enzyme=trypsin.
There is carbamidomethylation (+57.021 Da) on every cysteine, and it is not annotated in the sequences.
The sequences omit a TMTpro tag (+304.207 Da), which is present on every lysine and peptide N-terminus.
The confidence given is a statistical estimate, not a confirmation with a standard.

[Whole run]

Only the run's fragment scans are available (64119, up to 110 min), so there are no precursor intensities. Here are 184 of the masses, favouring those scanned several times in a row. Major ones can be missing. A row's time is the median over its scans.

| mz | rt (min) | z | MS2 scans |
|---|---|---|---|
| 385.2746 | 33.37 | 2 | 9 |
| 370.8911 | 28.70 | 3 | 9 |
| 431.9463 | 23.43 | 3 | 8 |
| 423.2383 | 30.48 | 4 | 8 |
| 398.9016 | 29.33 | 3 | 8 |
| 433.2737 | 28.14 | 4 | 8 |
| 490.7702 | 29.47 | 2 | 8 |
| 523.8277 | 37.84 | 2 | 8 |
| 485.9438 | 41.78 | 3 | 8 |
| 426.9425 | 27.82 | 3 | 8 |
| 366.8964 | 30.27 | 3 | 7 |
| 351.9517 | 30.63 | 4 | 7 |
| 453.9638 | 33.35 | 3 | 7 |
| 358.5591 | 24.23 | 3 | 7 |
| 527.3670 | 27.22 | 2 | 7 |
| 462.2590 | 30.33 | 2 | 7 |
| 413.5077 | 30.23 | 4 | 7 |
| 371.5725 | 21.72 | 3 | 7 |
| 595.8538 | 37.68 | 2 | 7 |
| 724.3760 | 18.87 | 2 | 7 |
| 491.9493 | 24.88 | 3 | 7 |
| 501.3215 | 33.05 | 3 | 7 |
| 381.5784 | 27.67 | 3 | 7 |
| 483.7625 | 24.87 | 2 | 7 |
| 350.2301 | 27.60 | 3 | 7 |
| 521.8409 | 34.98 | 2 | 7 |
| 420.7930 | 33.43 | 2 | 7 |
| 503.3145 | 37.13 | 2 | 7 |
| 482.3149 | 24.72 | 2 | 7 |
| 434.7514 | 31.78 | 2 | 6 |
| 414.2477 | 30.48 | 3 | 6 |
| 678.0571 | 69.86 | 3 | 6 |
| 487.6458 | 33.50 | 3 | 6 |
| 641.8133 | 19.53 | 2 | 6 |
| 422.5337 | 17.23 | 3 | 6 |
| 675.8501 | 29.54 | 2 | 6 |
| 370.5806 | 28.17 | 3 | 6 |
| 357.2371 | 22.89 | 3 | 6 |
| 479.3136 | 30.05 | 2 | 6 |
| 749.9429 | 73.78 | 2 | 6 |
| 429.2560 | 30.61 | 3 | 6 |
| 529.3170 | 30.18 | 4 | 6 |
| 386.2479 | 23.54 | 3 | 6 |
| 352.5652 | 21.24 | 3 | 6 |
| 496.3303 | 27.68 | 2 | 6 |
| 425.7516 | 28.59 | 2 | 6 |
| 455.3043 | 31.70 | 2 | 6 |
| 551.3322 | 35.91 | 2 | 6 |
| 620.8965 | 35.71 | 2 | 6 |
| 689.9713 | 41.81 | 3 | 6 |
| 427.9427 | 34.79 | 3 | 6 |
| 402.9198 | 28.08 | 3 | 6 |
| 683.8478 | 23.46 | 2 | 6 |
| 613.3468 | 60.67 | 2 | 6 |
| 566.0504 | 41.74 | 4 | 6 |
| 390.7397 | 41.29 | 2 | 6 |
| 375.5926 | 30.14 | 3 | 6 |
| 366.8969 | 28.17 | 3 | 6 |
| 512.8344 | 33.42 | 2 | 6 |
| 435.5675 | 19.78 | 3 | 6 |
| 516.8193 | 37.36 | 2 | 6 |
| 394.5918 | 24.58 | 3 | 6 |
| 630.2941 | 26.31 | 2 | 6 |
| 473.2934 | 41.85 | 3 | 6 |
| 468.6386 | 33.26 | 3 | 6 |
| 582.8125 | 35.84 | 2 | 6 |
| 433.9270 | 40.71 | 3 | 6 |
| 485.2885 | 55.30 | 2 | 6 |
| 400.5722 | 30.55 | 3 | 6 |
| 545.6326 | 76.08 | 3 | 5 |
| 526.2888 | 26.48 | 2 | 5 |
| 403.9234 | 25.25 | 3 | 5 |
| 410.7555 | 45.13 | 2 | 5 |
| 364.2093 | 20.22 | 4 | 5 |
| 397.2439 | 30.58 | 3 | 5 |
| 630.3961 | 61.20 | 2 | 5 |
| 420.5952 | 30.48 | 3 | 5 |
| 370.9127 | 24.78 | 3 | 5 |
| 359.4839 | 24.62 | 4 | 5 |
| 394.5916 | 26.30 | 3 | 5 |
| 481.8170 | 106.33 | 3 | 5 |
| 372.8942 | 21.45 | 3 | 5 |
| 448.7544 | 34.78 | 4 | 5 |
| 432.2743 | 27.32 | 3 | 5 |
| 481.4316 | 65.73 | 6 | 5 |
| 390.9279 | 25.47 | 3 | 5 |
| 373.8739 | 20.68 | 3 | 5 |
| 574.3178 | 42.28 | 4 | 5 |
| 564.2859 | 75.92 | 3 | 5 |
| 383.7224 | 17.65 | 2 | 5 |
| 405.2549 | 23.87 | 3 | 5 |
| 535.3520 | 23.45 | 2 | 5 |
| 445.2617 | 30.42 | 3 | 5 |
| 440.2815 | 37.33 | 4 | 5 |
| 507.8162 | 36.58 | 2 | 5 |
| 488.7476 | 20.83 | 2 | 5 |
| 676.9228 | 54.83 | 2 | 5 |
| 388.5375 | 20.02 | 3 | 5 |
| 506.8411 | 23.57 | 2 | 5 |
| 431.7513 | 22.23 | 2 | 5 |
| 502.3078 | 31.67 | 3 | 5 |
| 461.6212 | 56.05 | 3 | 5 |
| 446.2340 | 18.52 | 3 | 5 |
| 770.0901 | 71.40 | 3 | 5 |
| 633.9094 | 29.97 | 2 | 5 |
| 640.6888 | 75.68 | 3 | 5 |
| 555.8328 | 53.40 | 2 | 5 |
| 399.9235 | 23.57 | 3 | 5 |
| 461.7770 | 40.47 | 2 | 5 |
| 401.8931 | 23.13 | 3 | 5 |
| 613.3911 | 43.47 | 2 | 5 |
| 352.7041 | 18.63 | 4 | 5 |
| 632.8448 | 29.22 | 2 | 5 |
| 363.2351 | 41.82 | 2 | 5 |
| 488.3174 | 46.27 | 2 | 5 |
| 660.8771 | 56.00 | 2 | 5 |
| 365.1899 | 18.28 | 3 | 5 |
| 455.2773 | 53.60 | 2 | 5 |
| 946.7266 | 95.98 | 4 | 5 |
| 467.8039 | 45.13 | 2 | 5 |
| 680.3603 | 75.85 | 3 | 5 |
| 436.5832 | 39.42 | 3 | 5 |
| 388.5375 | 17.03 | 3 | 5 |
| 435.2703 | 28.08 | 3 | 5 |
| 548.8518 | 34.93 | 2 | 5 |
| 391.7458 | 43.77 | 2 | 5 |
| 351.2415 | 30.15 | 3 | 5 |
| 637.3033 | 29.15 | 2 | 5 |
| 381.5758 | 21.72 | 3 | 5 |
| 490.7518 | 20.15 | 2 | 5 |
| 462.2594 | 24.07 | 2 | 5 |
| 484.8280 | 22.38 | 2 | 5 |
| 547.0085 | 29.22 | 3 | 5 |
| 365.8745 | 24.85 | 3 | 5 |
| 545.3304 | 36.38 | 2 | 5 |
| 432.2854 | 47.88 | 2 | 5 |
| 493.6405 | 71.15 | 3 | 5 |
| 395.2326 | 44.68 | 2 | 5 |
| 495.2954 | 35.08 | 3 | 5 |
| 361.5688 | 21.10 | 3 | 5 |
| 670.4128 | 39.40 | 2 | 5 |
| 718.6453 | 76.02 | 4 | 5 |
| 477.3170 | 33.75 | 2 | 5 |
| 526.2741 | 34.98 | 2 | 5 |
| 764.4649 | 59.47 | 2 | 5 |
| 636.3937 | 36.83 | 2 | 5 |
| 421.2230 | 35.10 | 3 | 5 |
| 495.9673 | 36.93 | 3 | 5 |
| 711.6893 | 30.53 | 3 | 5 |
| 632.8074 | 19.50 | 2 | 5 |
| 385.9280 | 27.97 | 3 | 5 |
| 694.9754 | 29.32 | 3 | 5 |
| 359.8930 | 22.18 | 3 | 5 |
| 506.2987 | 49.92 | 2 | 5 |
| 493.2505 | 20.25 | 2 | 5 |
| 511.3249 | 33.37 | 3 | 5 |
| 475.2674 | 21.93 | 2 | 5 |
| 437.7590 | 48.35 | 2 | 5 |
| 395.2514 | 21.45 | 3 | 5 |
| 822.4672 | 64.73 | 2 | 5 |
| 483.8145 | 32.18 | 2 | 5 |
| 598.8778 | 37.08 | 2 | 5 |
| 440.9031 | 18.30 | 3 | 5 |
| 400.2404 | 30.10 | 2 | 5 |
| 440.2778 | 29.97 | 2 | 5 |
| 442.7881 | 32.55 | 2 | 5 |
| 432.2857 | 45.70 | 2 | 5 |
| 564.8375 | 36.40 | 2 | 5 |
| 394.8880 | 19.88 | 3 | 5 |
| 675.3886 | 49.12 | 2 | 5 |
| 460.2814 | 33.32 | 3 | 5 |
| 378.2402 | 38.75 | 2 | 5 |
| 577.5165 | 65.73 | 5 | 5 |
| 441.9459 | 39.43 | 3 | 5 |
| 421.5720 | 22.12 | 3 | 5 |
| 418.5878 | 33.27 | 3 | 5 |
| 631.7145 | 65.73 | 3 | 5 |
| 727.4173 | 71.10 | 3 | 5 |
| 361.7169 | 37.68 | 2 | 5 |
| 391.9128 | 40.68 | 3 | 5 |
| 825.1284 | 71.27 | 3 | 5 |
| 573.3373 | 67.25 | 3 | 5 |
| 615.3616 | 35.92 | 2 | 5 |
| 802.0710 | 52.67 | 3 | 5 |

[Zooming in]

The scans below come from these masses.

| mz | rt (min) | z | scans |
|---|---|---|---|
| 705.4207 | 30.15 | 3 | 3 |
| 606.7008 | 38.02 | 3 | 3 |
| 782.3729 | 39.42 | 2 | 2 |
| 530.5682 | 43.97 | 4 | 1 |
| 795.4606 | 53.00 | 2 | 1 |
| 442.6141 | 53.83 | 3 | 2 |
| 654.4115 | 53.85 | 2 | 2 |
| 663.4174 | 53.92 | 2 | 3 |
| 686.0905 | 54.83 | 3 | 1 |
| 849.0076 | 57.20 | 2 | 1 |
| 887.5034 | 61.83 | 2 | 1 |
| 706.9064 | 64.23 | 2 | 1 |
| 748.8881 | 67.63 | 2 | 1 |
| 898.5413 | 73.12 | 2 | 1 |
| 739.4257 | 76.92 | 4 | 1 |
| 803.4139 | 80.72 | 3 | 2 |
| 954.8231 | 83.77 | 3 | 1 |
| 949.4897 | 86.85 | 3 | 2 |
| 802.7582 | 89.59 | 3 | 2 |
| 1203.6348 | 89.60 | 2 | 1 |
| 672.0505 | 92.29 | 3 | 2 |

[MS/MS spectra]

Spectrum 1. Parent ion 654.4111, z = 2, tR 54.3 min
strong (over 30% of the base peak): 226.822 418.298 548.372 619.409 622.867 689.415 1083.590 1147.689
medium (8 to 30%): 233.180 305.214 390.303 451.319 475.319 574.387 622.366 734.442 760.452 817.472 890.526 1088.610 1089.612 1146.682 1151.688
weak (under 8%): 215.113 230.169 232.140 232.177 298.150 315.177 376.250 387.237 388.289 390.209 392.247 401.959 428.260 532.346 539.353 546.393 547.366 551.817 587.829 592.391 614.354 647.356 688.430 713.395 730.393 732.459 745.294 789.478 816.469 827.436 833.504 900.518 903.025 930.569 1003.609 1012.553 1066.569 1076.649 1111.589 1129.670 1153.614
Peak identities: 451.319 (y1 +K), 548.372 (y2 +P), 619.409 (y3 +A), 734.442 (y4 +N[Deamidated]), 833.504 (y5 +V), 890.526 (y6 +G), 418.298 (b1 +I), 475.319 (b2 +G), 574.387 (b3 +V), 689.415 (b4 +N[Deamidated]), 760.452 (b5 +A), 390.303 (a1), 546.393 (a3), 732.459 (a5), 305.214 (tag ion)
Proposed sequence: IGVN[Deamidated]APK (confidence 99%)

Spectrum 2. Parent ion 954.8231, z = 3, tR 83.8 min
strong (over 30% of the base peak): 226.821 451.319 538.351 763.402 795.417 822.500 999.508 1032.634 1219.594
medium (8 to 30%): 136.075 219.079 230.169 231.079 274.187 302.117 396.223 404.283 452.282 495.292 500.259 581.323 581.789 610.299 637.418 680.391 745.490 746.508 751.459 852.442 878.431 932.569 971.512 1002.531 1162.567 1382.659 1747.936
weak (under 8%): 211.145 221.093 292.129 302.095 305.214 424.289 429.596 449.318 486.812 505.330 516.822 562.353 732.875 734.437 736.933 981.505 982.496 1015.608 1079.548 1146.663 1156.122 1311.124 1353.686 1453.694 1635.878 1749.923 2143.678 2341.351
Peak identities: 451.319 (y1 +K), 538.351 (y2 +S), 637.418 (y3 +V), 751.459 (y4 +N), 822.500 (y5 +A), 1032.634 (y7 +PI), 516.822 (y7++), 452.282 (b1 +F), 581.323 (b2 +E), 680.391 (b3 +V), 795.417 (b4 +D), 852.442 (b5 +G), 999.508 (b6 +F), 1162.567 (b7 +Y), 1219.594 (b8 +G), 1382.659 (b9 +Y), 1453.694 (b10 +A), 734.437 (y4-NH3), 1015.608 (y7-NH3), 981.505 (b6-H2O), 424.289 (a1), 971.512 (a6), 211.145 (int PI), 219.079 (int AM[Oxidation]), 221.093 (int YG), 292.129 (int GYA), 396.223 (int PIAN), 495.292 (int PIANV), 136.075 (immonium Y), 305.214 (tag ion)
Proposed sequence: FEVDGFYGYAM[Oxidation]TEPIANVSK (confidence 99%)

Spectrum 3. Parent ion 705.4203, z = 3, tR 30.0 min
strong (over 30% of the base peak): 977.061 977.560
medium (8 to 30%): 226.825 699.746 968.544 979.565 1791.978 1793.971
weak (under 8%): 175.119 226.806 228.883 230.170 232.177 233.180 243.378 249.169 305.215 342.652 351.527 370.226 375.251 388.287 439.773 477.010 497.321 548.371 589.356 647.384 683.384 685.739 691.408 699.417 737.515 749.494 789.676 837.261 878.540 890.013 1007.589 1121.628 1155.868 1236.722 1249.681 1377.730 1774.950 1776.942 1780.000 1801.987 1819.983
Peak identities: 175.119 (y1 +R), 749.494 (y4 +AAK), 375.251 (y4++), 878.540 (y5 +E), 439.773 (y5++), 1007.589 (y6 +E), 1121.628 (y7 +N), 1249.681 (y8 +Q), 1377.730 (y9 +Q), 737.515 (b1 +K), 497.321 (b3++ +QQ), 1236.722 (b5 +NE), 683.384 (b6++ +E), 699.417 (prec-H2O+++), 699.746 (prec-NH3+++), 305.215 (tag ion)
Proposed sequence: KQQNEEAAKR (confidence 90%)

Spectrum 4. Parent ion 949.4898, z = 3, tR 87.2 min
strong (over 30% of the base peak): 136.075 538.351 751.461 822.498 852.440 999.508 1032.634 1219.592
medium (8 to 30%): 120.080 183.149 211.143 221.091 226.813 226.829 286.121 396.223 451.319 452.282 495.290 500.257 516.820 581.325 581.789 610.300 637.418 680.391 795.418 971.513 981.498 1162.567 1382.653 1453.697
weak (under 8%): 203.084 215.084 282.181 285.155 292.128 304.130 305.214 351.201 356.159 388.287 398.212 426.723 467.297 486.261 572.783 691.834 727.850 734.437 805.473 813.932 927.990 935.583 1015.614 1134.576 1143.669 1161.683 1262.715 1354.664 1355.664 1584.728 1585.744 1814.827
Relative to scan 2, this peptide measures about 16.00 Da lighter. The peaks in common include that scan's b10, y1, y2, y3, y4, y5, y7 and y7++.
Peak identities: 451.319 (y1 +K), 538.351 (y2 +S), 637.418 (y3 +V), 751.461 (y4 +N), 822.498 (y5 +A), 935.583 (y6 +I), 1032.634 (y7 +P), 516.820 (y7++), 1161.683 (y8 +E), 1262.715 (y9 +T), 452.282 (b1 +F), 581.325 (b2 +E), 680.391 (b3 +V), 795.418 (b4 +D), 852.440 (b5 +G), 999.508 (b6 +F), 1162.567 (b7 +Y), 1219.592 (b8 +G), 1382.653 (b9 +Y), 1453.697 (b10 +A), 1584.728 (b11 +M), 1814.827 (b13 +TE), 734.437 (y4-NH3), 805.473 (y5-NH3), 1015.614 (y7-NH3), 1143.669 (y8-H2O), 981.498 (b6-H2O), 971.513 (a6), 1134.576 (a7), 1354.664 (a9), 183.149 (int PI-CO), 203.084 (int AM), 211.143 (int PI), 221.091 (int YG), 282.181 (int PIA), 285.155 (int ANV), 286.121 (int AMT-H2O), 292.128 (int GYA), 304.130 (int AMT), 396.223 (int PIAN), 495.290 (int PIANV), 120.080 (immonium F), 136.075 (immonium Y), 305.214 (tag ion), 1355.664 (a9 iso1), 1585.744 (b11 iso1)
Proposed sequence: FEVDGFYGYAMTEPIANVSK (confidence 99%)

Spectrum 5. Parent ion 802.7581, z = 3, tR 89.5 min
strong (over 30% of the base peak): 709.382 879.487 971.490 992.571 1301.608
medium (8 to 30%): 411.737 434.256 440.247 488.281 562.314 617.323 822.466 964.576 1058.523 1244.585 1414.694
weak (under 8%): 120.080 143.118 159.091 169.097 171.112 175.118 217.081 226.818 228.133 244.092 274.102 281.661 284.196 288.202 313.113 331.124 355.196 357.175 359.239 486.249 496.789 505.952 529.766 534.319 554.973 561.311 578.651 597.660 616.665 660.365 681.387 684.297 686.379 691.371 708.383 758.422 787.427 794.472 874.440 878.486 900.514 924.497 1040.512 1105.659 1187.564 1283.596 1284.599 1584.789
Peak identities: 175.118 (y1 +R), 288.202 (y2 +L), 359.239 (y3 +A), 488.281 (y4 +E), 617.323 (y5 +E), 874.440 (y7 +AW), 971.490 (y8 +P), 486.249 (y8++), 1058.523 (y9 +S), 529.766 (y9++), 1187.564 (y10 +E), 1244.585 (y11 +G), 1301.608 (y12 +G), 1414.694 (y13 +I), 1584.789 (y15 +GL), 434.256 (b1 +E), 562.314 (b2 +Q), 709.382 (b3 +F), 822.466 (b4 +L), 879.487 (b5 +G), 992.571 (b6 +L), 1105.659 (b7 +I), 1040.512 (y9-H2O), 1283.596 (y12-H2O), 691.371 (b3-H2O), 534.319 (a2), 681.387 (a3), 794.472 (a4), 964.576 (a6), 143.118 (int LG-CO), 169.097 (int PA), 171.112 (int LG), 217.081 (int ES), 228.133 (int IGG), 244.092 (int GGE), 274.102 (int GES), 284.196 (int LGL), 331.124 (int GGES), 357.175 (int IGGE), 684.297 (int PAWEEA), 120.080 (immonium F), 159.091 (immonium W), 1284.599 (y12-H2O iso1)
Proposed sequence: EQFLGLIGGESPAWEEALR (confidence 99%)

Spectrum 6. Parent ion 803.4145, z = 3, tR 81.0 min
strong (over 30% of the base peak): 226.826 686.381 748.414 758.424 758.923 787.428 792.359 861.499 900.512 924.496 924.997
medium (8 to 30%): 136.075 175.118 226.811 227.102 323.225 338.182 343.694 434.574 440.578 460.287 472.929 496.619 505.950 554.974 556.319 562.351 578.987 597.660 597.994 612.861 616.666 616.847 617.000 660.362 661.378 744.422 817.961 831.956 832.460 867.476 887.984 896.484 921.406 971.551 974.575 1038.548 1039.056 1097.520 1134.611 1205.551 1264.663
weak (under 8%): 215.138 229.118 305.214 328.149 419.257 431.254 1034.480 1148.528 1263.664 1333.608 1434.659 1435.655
Peak identities: 175.118 (y1 +R), 338.182 (y2 +Y), 792.359 (y6), 921.406 (y7 +Q[Deamidated]), 1034.480 (y8 +L), 1148.528 (y9 +N), 1205.551 (y10 +G), 1333.608 (y11 +Q), 1434.659 (y12 +T), 562.351 (b3 +GSL), 748.414 (b5 +AD), 861.499 (b6 +I), 974.575 (b7 +L), 431.254 (b2-H2O), 136.075 (immonium Y), 305.214 (tag ion), 1435.655 (y12 iso1)
Proposed sequence: GSLADILTQGNLQ[Deamidated]PNNEYR (confidence 98%)

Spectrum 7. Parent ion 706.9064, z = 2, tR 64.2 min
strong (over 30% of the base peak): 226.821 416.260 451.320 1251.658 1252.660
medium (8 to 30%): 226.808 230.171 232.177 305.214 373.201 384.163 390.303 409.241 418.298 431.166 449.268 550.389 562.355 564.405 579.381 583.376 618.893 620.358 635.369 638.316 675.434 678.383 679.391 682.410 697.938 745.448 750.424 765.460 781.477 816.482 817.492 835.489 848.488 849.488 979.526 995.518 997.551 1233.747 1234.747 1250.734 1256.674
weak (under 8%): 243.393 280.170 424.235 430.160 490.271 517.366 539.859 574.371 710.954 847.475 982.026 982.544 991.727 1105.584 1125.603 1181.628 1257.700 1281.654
Peak identities: 416.260 (y3 +QIR), 995.518 (y8), 418.298 (b1 +L), 682.410 (b3 +YT), 781.477 (b4 +V), 997.551 (b6 +TD), 1125.603 (b7 +Q), 390.303 (a1), 305.214 (tag ion)
Proposed sequence: LYTVTDQIR (confidence 90%)

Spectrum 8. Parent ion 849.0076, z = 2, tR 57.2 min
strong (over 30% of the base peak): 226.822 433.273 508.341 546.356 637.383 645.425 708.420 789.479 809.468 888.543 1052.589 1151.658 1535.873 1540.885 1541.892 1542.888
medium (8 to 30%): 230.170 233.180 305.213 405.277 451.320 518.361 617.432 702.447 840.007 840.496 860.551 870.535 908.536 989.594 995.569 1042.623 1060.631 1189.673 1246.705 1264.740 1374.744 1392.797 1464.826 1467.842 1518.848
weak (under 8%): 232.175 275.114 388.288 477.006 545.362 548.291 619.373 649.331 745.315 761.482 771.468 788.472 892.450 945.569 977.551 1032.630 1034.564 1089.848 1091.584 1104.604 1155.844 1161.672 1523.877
Peak identities: 451.320 (y1 +K), 508.341 (y2 +G), 637.383 (y3 +E), 708.420 (y4 +A), 809.468 (y5 +T), 908.536 (y6 +V), 995.569 (y7 +S), 1052.589 (y8 +G), 1151.658 (y9 +V), 1264.740 (y10 +L), 433.273 (b1 +Q), 546.356 (b2 +L), 645.425 (b3 +V), 702.447 (b4 +G), 789.479 (b5 +S), 888.543 (b6 +V), 989.594 (b7 +T), 1060.631 (b8 +A), 1189.673 (b9 +E), 1246.705 (b10 +G), 619.373 (y3-H2O), 977.551 (y7-H2O), 771.468 (b5-H2O), 870.535 (b6-H2O), 1042.623 (b8-H2O), 405.277 (a1), 518.361 (a2), 617.432 (a3), 761.482 (a5), 860.551 (a6), 1032.630 (a8), 1161.672 (a9), 840.007 (prec-H2O++), 840.496 (prec-NH3++), 305.213 (tag ion)
Proposed sequence: QLVGSVTAEGK (confidence 99%)

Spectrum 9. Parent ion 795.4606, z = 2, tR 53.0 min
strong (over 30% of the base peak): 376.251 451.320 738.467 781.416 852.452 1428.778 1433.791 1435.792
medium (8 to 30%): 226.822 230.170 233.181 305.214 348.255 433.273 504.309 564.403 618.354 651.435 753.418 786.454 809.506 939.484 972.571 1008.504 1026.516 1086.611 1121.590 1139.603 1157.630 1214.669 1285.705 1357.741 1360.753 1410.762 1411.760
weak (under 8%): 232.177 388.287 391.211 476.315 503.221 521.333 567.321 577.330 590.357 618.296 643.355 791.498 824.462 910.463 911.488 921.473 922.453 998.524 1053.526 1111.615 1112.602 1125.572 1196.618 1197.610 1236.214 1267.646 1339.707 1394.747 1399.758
Peak identities: 451.320 (y1 +K), 564.403 (y2 +L), 651.435 (y3 +S), 738.467 (y4 +S), 809.506 (y5 +A), 972.571 (y6 +Y), 1086.611 (y7 +N), 1214.669 (y9 +GA), 376.251 (b1 +A), 433.273 (b2 +G), 504.309 (b3 +A), 618.354 (b4 +N), 781.416 (b5 +Y), 852.452 (b6 +A), 939.484 (b7 +S), 1026.516 (b8 +S), 1139.603 (b9 +L), 791.498 (y5-H2O), 921.473 (b7-H2O), 922.453 (b7-NH3), 1008.504 (b8-H2O), 1121.590 (b9-H2O), 348.255 (a1), 476.315 (a3), 590.357 (a4), 753.418 (a5), 824.462 (a6), 911.488 (a7), 998.524 (a8), 786.454 (prec-H2O++), 305.214 (tag ion)
Proposed sequence: AGANYASSLK (confidence 99%)

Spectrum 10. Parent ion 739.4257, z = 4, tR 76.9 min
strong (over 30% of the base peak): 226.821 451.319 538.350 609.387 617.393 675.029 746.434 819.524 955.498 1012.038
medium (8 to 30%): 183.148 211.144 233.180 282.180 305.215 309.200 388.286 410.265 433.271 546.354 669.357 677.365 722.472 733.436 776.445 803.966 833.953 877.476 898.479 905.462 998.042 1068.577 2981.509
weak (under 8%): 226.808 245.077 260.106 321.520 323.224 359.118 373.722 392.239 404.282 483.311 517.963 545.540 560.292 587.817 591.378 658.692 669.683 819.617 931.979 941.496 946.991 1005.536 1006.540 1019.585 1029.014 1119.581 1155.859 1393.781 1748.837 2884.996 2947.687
Peak identities: 451.319 (y1 +K), 538.350 (y2 +S), 609.387 (y3 +A), 722.472 (y4 +L), 819.524 (y5 +P), 410.265 (y5++), 433.271 (b1 +Q), 546.354 (b2 +L), 617.393 (b3 +A), 746.434 (b4 +E), 877.476 (b5 +M), 1005.536 (b6 +Q), 1119.581 (b7 +N), 776.445 (b8++ +K), 833.953 (b9++ +D), 898.479 (b10++ +E), 955.498 (b11++ +N), 1012.038 (b12++ +L), 1068.577 (b13++ +L), 591.378 (y3-H2O), 946.991 (b11-NH3++), 183.148 (int LP-CO), 211.144 (int LP), 245.077 (int DE), 260.106 (int MQ), 282.180 (int PLA), 359.118 (int DEN), 305.215 (tag ion), 1006.540 (b6 iso1)
Proposed sequence: QLAEMQNKDENLLPLASK (confidence 99%)

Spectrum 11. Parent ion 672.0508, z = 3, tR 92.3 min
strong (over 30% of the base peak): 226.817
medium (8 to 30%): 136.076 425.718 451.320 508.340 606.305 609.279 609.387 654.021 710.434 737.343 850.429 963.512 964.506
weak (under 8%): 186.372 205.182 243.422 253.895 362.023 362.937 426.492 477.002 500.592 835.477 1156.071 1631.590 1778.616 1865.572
Peak identities: 451.320 (y1 +K), 508.340 (y2 +G), 609.387 (y3 +T), 710.434 (y4 +T), 606.305 (b3 +N[Deamidated]AD), 737.343 (b4 +M), 850.429 (b5 +L), 963.512 (b6 +L)
Proposed sequence: N[Deamidated]ADMLLLDLTTGK (confidence 95%)

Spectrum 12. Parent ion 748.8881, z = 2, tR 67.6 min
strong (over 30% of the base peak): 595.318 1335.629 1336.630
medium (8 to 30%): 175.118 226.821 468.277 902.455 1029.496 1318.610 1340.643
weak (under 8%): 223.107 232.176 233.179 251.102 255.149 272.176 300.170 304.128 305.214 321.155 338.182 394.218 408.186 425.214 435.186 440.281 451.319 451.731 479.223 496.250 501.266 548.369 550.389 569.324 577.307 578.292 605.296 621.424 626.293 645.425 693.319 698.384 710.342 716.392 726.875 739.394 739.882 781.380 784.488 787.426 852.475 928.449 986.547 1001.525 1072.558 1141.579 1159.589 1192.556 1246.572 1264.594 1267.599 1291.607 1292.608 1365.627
Peak identities: 175.118 (y1 +R), 338.182 (y2 +Y), 425.214 (y3 +S), 496.250 (y4 +A), 595.318 (y5 +V), 710.342 (y6 +D), 781.380 (y7 +A), 928.449 (y8 +F), 1029.496 (y9 +T), 468.277 (b1 +Y), 569.324 (b2 +T), 716.392 (b3 +F), 787.426 (b4 +A), 902.455 (b5 +D), 1001.525 (b6 +V), 1072.558 (b7 +A), 1159.589 (b8 +S), 321.155 (y2-NH3), 408.186 (y3-NH3), 479.223 (y4-NH3), 577.307 (y5-H2O), 578.292 (y5-NH3), 693.319 (y6-NH3), 698.384 (b3-H2O), 1141.579 (b8-H2O), 440.281 (a1), 739.882 (prec-H2O++), 223.107 (int SY-CO), 251.102 (int SY), 435.186 (int TFAD), 305.214 (tag ion)
Proposed sequence: YTFADVASYR (confidence 99%)

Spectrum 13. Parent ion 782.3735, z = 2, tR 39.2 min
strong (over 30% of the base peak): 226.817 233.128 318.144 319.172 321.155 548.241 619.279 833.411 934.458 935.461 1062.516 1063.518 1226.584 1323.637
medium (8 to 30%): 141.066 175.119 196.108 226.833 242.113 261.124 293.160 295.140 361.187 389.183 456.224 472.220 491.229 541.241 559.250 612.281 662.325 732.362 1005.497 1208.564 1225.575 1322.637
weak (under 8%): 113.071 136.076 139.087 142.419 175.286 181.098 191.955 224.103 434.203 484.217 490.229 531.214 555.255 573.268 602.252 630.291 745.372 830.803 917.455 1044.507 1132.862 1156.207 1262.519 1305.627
Peak identities: none
Proposed sequence: unassigned

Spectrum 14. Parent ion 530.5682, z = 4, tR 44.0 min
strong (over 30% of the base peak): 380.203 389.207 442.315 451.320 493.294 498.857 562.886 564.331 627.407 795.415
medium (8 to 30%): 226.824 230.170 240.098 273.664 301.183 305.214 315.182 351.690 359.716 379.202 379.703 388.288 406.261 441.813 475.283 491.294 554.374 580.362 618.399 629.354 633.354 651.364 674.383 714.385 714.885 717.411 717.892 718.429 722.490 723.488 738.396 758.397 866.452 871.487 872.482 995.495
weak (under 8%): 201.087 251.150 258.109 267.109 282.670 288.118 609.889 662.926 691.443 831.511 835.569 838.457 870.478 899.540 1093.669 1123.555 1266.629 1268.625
Peak identities: 451.320 (y1 +K), 442.315 (y2++ +K), 498.857 (y3++ +I), 562.886 (y4++ +Q), 627.407 (y5++ +E), 662.926 (y6++ +A), 691.443 (y7++ +G), 406.261 (b1 +T), 493.294 (b2 +S), 564.331 (b3 +A), 651.364 (b4 +S), 738.396 (b5 +S), 795.415 (b6 +G), 866.452 (b7 +A), 995.495 (b8 +E), 1123.555 (b9 +Q), 554.374 (y4-NH3++), 618.399 (y5-H2O++), 475.283 (b2-H2O), 633.354 (b4-H2O), 838.457 (a7), 201.087 (int AE), 240.098 (int EQ-H2O), 258.109 (int EQ), 305.214 (tag ion)
Proposed sequence: TSASSGAEQIKK (confidence 99%)

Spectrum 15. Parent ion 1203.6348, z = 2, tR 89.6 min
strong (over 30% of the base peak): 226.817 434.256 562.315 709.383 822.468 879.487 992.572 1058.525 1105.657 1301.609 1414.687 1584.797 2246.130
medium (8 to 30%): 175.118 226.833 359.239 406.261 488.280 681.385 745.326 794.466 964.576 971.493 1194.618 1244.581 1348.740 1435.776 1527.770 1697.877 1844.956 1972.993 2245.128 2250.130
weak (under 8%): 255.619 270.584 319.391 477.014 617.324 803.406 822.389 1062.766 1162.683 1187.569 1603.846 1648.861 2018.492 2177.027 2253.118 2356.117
Same neutral mass as scan 5, in a different charge state and at about the same time. Recurring here: that scan's y5, y8, y9, y10, y11, y12, y13 and y15.
Peak identities: 175.118 (y1 +R), 359.239 (y3 +AL), 488.280 (y4 +E), 617.324 (y5 +E), 803.406 (y6 +W), 971.493 (y8 +PA), 1058.525 (y9 +S), 1187.569 (y10 +E), 1244.581 (y11 +G), 1301.609 (y12 +G), 1414.687 (y13 +I), 1527.770 (y14 +L), 1584.797 (y15 +G), 1697.877 (y16 +L), 1844.956 (y17 +F), 1972.993 (y18 +Q), 434.256 (b1 +E), 562.315 (b2 +Q), 709.383 (b3 +F), 822.468 (b4 +L), 879.487 (b5 +G), 992.572 (b6 +L), 1105.657 (b7 +I), 1162.683 (b8 +G), 1348.740 (b10 +GE), 1435.776 (b11 +S), 1603.846 (b13 +PA), 406.261 (a1), 681.385 (a3), 794.466 (a4), 964.576 (a6), 1194.618 (prec-H2O++)
Proposed sequence: EQFLGLIGGESPAWEEALR (confidence 99%)

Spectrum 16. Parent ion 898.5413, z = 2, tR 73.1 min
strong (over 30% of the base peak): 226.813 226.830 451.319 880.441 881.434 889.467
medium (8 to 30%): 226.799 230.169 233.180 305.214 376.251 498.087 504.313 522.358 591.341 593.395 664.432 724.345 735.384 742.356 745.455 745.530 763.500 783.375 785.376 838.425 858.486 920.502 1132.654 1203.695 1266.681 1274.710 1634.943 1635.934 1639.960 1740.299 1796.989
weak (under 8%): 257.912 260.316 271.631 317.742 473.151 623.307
Peak identities: 451.319 (y1 +K), 522.358 (y2 +A), 593.395 (y3 +A), 664.432 (y4 +A), 763.500 (y5 +V), 376.251 (b1 +A), 504.313 (b2 +Q), 591.341 (b3 +S), 920.502 (b6 +VET), 1132.654 (b8 +IV), 1203.695 (b9 +A), 305.214 (tag ion)
Proposed sequence: AQSVETIVAAAK (confidence 99%)

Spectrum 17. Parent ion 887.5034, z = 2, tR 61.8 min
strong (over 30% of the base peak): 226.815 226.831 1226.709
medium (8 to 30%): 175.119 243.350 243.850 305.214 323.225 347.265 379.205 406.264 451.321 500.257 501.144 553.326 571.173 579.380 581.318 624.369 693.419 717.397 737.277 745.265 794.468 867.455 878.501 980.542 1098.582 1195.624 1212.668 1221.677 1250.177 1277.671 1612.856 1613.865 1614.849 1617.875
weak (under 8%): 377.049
Peak identities: 451.321 (y1 +K), 579.380 (y2 +Q), 693.419 (y3 +N), 794.468 (y4 +T), 1221.677 (y8), 406.264 (b1 +T), 553.326 (b2 +F), 624.369 (b3 +A), 867.455 (b5 +QD), 980.542 (b6 +L), 1195.624 (b8 +TN), 878.501 (prec-H2O++), 305.214 (tag ion)
Proposed sequence: TFAQDLTNQK (confidence 99%)

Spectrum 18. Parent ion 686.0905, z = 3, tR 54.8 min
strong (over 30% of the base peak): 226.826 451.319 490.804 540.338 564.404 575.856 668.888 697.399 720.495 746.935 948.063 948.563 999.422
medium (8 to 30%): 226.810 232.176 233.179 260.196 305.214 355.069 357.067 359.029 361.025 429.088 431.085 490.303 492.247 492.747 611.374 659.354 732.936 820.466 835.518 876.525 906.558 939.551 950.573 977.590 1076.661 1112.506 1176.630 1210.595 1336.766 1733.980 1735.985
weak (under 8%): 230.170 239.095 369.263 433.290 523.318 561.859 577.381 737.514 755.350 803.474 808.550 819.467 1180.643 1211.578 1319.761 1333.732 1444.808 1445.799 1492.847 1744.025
Peak identities: 451.319 (y1 +K), 564.404 (y2 +I), 720.495 (y4 +GV), 835.518 (y5 +D), 906.558 (y6 +A), 977.590 (y7 +A), 1076.661 (y8 +V), 737.514 (b1 +K), 369.263 (b1++), 808.550 (b2 +A), 433.290 (b3++ +G), 490.804 (b4++ +N[Deamidated]), 540.338 (b5++ +V), 575.856 (b6++ +A), 611.374 (b7++ +A), 1336.766 (b8 +D), 668.888 (b8++), 697.399 (b9++ +G), 1492.847 (b10 +V), 746.935 (b10++), 803.474 (b11++ +I), 305.214 (tag ion)
Proposed sequence: KAGN[Deamidated]VAADGVIK (confidence 99%)

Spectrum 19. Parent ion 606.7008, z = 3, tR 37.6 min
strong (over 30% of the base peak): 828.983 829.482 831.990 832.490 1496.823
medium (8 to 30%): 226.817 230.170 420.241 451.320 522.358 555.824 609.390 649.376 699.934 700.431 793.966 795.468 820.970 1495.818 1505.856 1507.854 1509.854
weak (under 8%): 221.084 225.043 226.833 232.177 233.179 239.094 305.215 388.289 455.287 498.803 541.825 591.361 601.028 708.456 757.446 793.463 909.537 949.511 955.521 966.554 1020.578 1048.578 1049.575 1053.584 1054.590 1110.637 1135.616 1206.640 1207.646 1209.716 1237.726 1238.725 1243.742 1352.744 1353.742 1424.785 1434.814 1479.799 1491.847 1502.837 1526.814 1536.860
Peak identities: 451.320 (y1 +K), 522.358 (y2 +A), 609.390 (y3 +S), 708.456 (y4 +V), 909.537 (y6 +SN), 966.554 (y7 +G), 699.934 (y8++ +K), 420.241 (b1 +D), 455.287 (b3++ +KG), 498.803 (b4++ +S), 1110.637 (b5 +N), 555.824 (b5++), 1209.716 (b6 +V), 601.028 (prec-NH3+++), 305.215 (tag ion), 700.431 (y8++ iso1)
Proposed sequence: DKGSNVSAK (confidence 99%)

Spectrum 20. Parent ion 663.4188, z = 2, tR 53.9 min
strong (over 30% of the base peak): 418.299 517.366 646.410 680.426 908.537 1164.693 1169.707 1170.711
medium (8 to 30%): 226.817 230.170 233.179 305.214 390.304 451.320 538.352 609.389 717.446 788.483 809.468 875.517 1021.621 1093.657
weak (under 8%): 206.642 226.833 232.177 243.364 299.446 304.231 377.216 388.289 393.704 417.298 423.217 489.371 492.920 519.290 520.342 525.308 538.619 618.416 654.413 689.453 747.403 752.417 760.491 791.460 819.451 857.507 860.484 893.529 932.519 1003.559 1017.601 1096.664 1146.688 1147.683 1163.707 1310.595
Peak identities: 451.320 (y1 +K), 538.352 (y2 +S), 609.389 (y3 +A), 680.426 (y4 +A), 809.468 (y5 +E), 908.537 (y6 +V), 418.299 (b1 +L), 517.366 (b2 +V), 646.410 (b3 +E), 717.446 (b4 +A), 788.483 (b5 +A), 875.517 (b6 +S), 520.342 (y2-H2O), 791.460 (y5-H2O), 857.507 (b6-H2O), 390.304 (a1), 489.371 (a2), 618.416 (a3), 689.453 (a4), 760.491 (a5), 654.413 (prec-H2O++), 305.214 (tag ion)
Proposed sequence: LVEAASK (confidence 99%)

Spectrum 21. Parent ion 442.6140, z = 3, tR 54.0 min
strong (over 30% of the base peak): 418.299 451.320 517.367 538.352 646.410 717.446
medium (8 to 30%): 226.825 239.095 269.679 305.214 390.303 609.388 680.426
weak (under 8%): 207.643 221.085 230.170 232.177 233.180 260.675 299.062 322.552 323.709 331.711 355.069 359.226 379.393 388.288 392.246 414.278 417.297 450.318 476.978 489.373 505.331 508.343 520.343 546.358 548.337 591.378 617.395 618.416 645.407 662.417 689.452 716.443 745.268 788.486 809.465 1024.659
Same neutral mass as scan 20, at another charge and at about the same time. Shared peaks include scan 20's b3, b4, b5, y1, y2, y3, y4 and y5.
Peak identities: 451.320 (y1 +K), 538.352 (y2 +S), 269.679 (y2++), 609.388 (y3 +A), 680.426 (y4 +A), 809.465 (y5 +E), 418.299 (b1 +L), 517.367 (b2 +V), 646.410 (b3 +E), 717.446 (b4 +A), 788.486 (b5 +A), 520.343 (y2-H2O), 260.675 (y2-H2O++), 591.378 (y3-H2O), 662.417 (y4-H2O), 331.711 (y4-H2O++), 390.303 (a1), 489.373 (a2), 618.416 (a3), 689.452 (a4), 305.214 (tag ion)
Proposed sequence: LVEAASK (confidence 99%)

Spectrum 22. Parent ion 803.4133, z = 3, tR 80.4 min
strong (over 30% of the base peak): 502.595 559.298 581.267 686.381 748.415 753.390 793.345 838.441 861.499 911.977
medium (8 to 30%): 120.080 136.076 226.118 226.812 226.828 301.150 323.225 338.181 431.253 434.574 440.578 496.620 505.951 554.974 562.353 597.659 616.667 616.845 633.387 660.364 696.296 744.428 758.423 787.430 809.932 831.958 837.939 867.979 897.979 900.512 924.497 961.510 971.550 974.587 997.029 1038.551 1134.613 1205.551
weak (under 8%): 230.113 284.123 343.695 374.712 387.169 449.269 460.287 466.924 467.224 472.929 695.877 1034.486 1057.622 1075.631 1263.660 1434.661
Same precursor as scan 6. A modification may sit on another residue here, which would move the fragments between the two sites. Shared peaks include that scan's b3, b5, b6, b7, y2, y8, y10 and y12.
Peak identities: 338.181 (y2 +YR), 467.224 (y3 +E), 581.267 (y4 +N), 696.296 (y5 +N[Deamidated]), 793.345 (y6 +P), 1034.486 (y8 +LQ), 1205.551 (y10 +GN), 1434.661 (y12 +TQ), 449.269 (b2 +GS), 562.353 (b3 +L), 633.387 (b4 +A), 748.415 (b5 +D), 861.499 (b6 +I), 974.587 (b7 +L), 1075.631 (b8 +T), 431.253 (b2-H2O), 1057.622 (b8-H2O), 136.076 (immonium Y)
Proposed sequence: GSLADILTQGNLQPN[Deamidated]NEYR (confidence 95%)

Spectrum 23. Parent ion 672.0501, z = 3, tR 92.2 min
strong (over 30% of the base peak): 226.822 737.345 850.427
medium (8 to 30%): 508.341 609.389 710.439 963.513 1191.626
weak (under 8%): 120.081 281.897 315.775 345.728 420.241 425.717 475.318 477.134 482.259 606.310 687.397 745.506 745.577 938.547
Same precursor as scan 11 and at about the same time. Shared peaks include that scan's b3, b4, b5, b6, y2, y3 and y4.
Peak identities: 508.341 (y2 +GK), 609.389 (y3 +T), 710.439 (y4 +T), 938.547 (y6 +DL), 420.241 (b1 +N[Deamidated]), 606.310 (b3 +AD), 737.345 (b4 +M), 850.427 (b5 +L), 963.513 (b6 +L), 1191.626 (b8 +LD)
Proposed sequence: N[Deamidated]ADMLLLDLTTGK (confidence 99%)

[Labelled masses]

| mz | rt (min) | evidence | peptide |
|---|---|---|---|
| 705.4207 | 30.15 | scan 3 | KQQNEEAAKR |
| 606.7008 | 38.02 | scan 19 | DKGSNVSAK |
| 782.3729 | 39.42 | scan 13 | unassigned |
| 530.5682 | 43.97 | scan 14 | TSASSGAEQIKK |
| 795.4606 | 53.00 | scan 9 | AGANYASSLK |
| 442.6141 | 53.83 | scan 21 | LVEAASK |
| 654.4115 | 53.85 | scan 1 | IGVN[Deamidated]APK |
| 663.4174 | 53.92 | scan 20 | LVEAASK |
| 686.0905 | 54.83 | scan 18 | KAGN[Deamidated]VAADGVIK |
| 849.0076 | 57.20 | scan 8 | QLVGSVTAEGK |
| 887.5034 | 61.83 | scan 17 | TFAQDLTNQK |
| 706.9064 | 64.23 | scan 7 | LYTVTDQIR |
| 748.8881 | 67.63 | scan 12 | YTFADVASYR |
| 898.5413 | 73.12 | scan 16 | AQSVETIVAAAK |
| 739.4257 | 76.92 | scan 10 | QLAEMQNKDENLLPLASK |
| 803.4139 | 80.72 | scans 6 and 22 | GSLADILTQGNLQ[Deamidated]PNNEYR |
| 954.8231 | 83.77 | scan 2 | FEVDGFYGYAM[Oxidation]TEPIANVSK |
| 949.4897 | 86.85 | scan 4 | FEVDGFYGYAMTEPIANVSK |
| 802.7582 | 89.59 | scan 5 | EQFLGLIGGESPAWEEALR |
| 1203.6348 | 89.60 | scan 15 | EQFLGLIGGESPAWEEALR |
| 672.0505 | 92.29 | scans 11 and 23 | N[Deamidated]ADMLLLDLTTGK |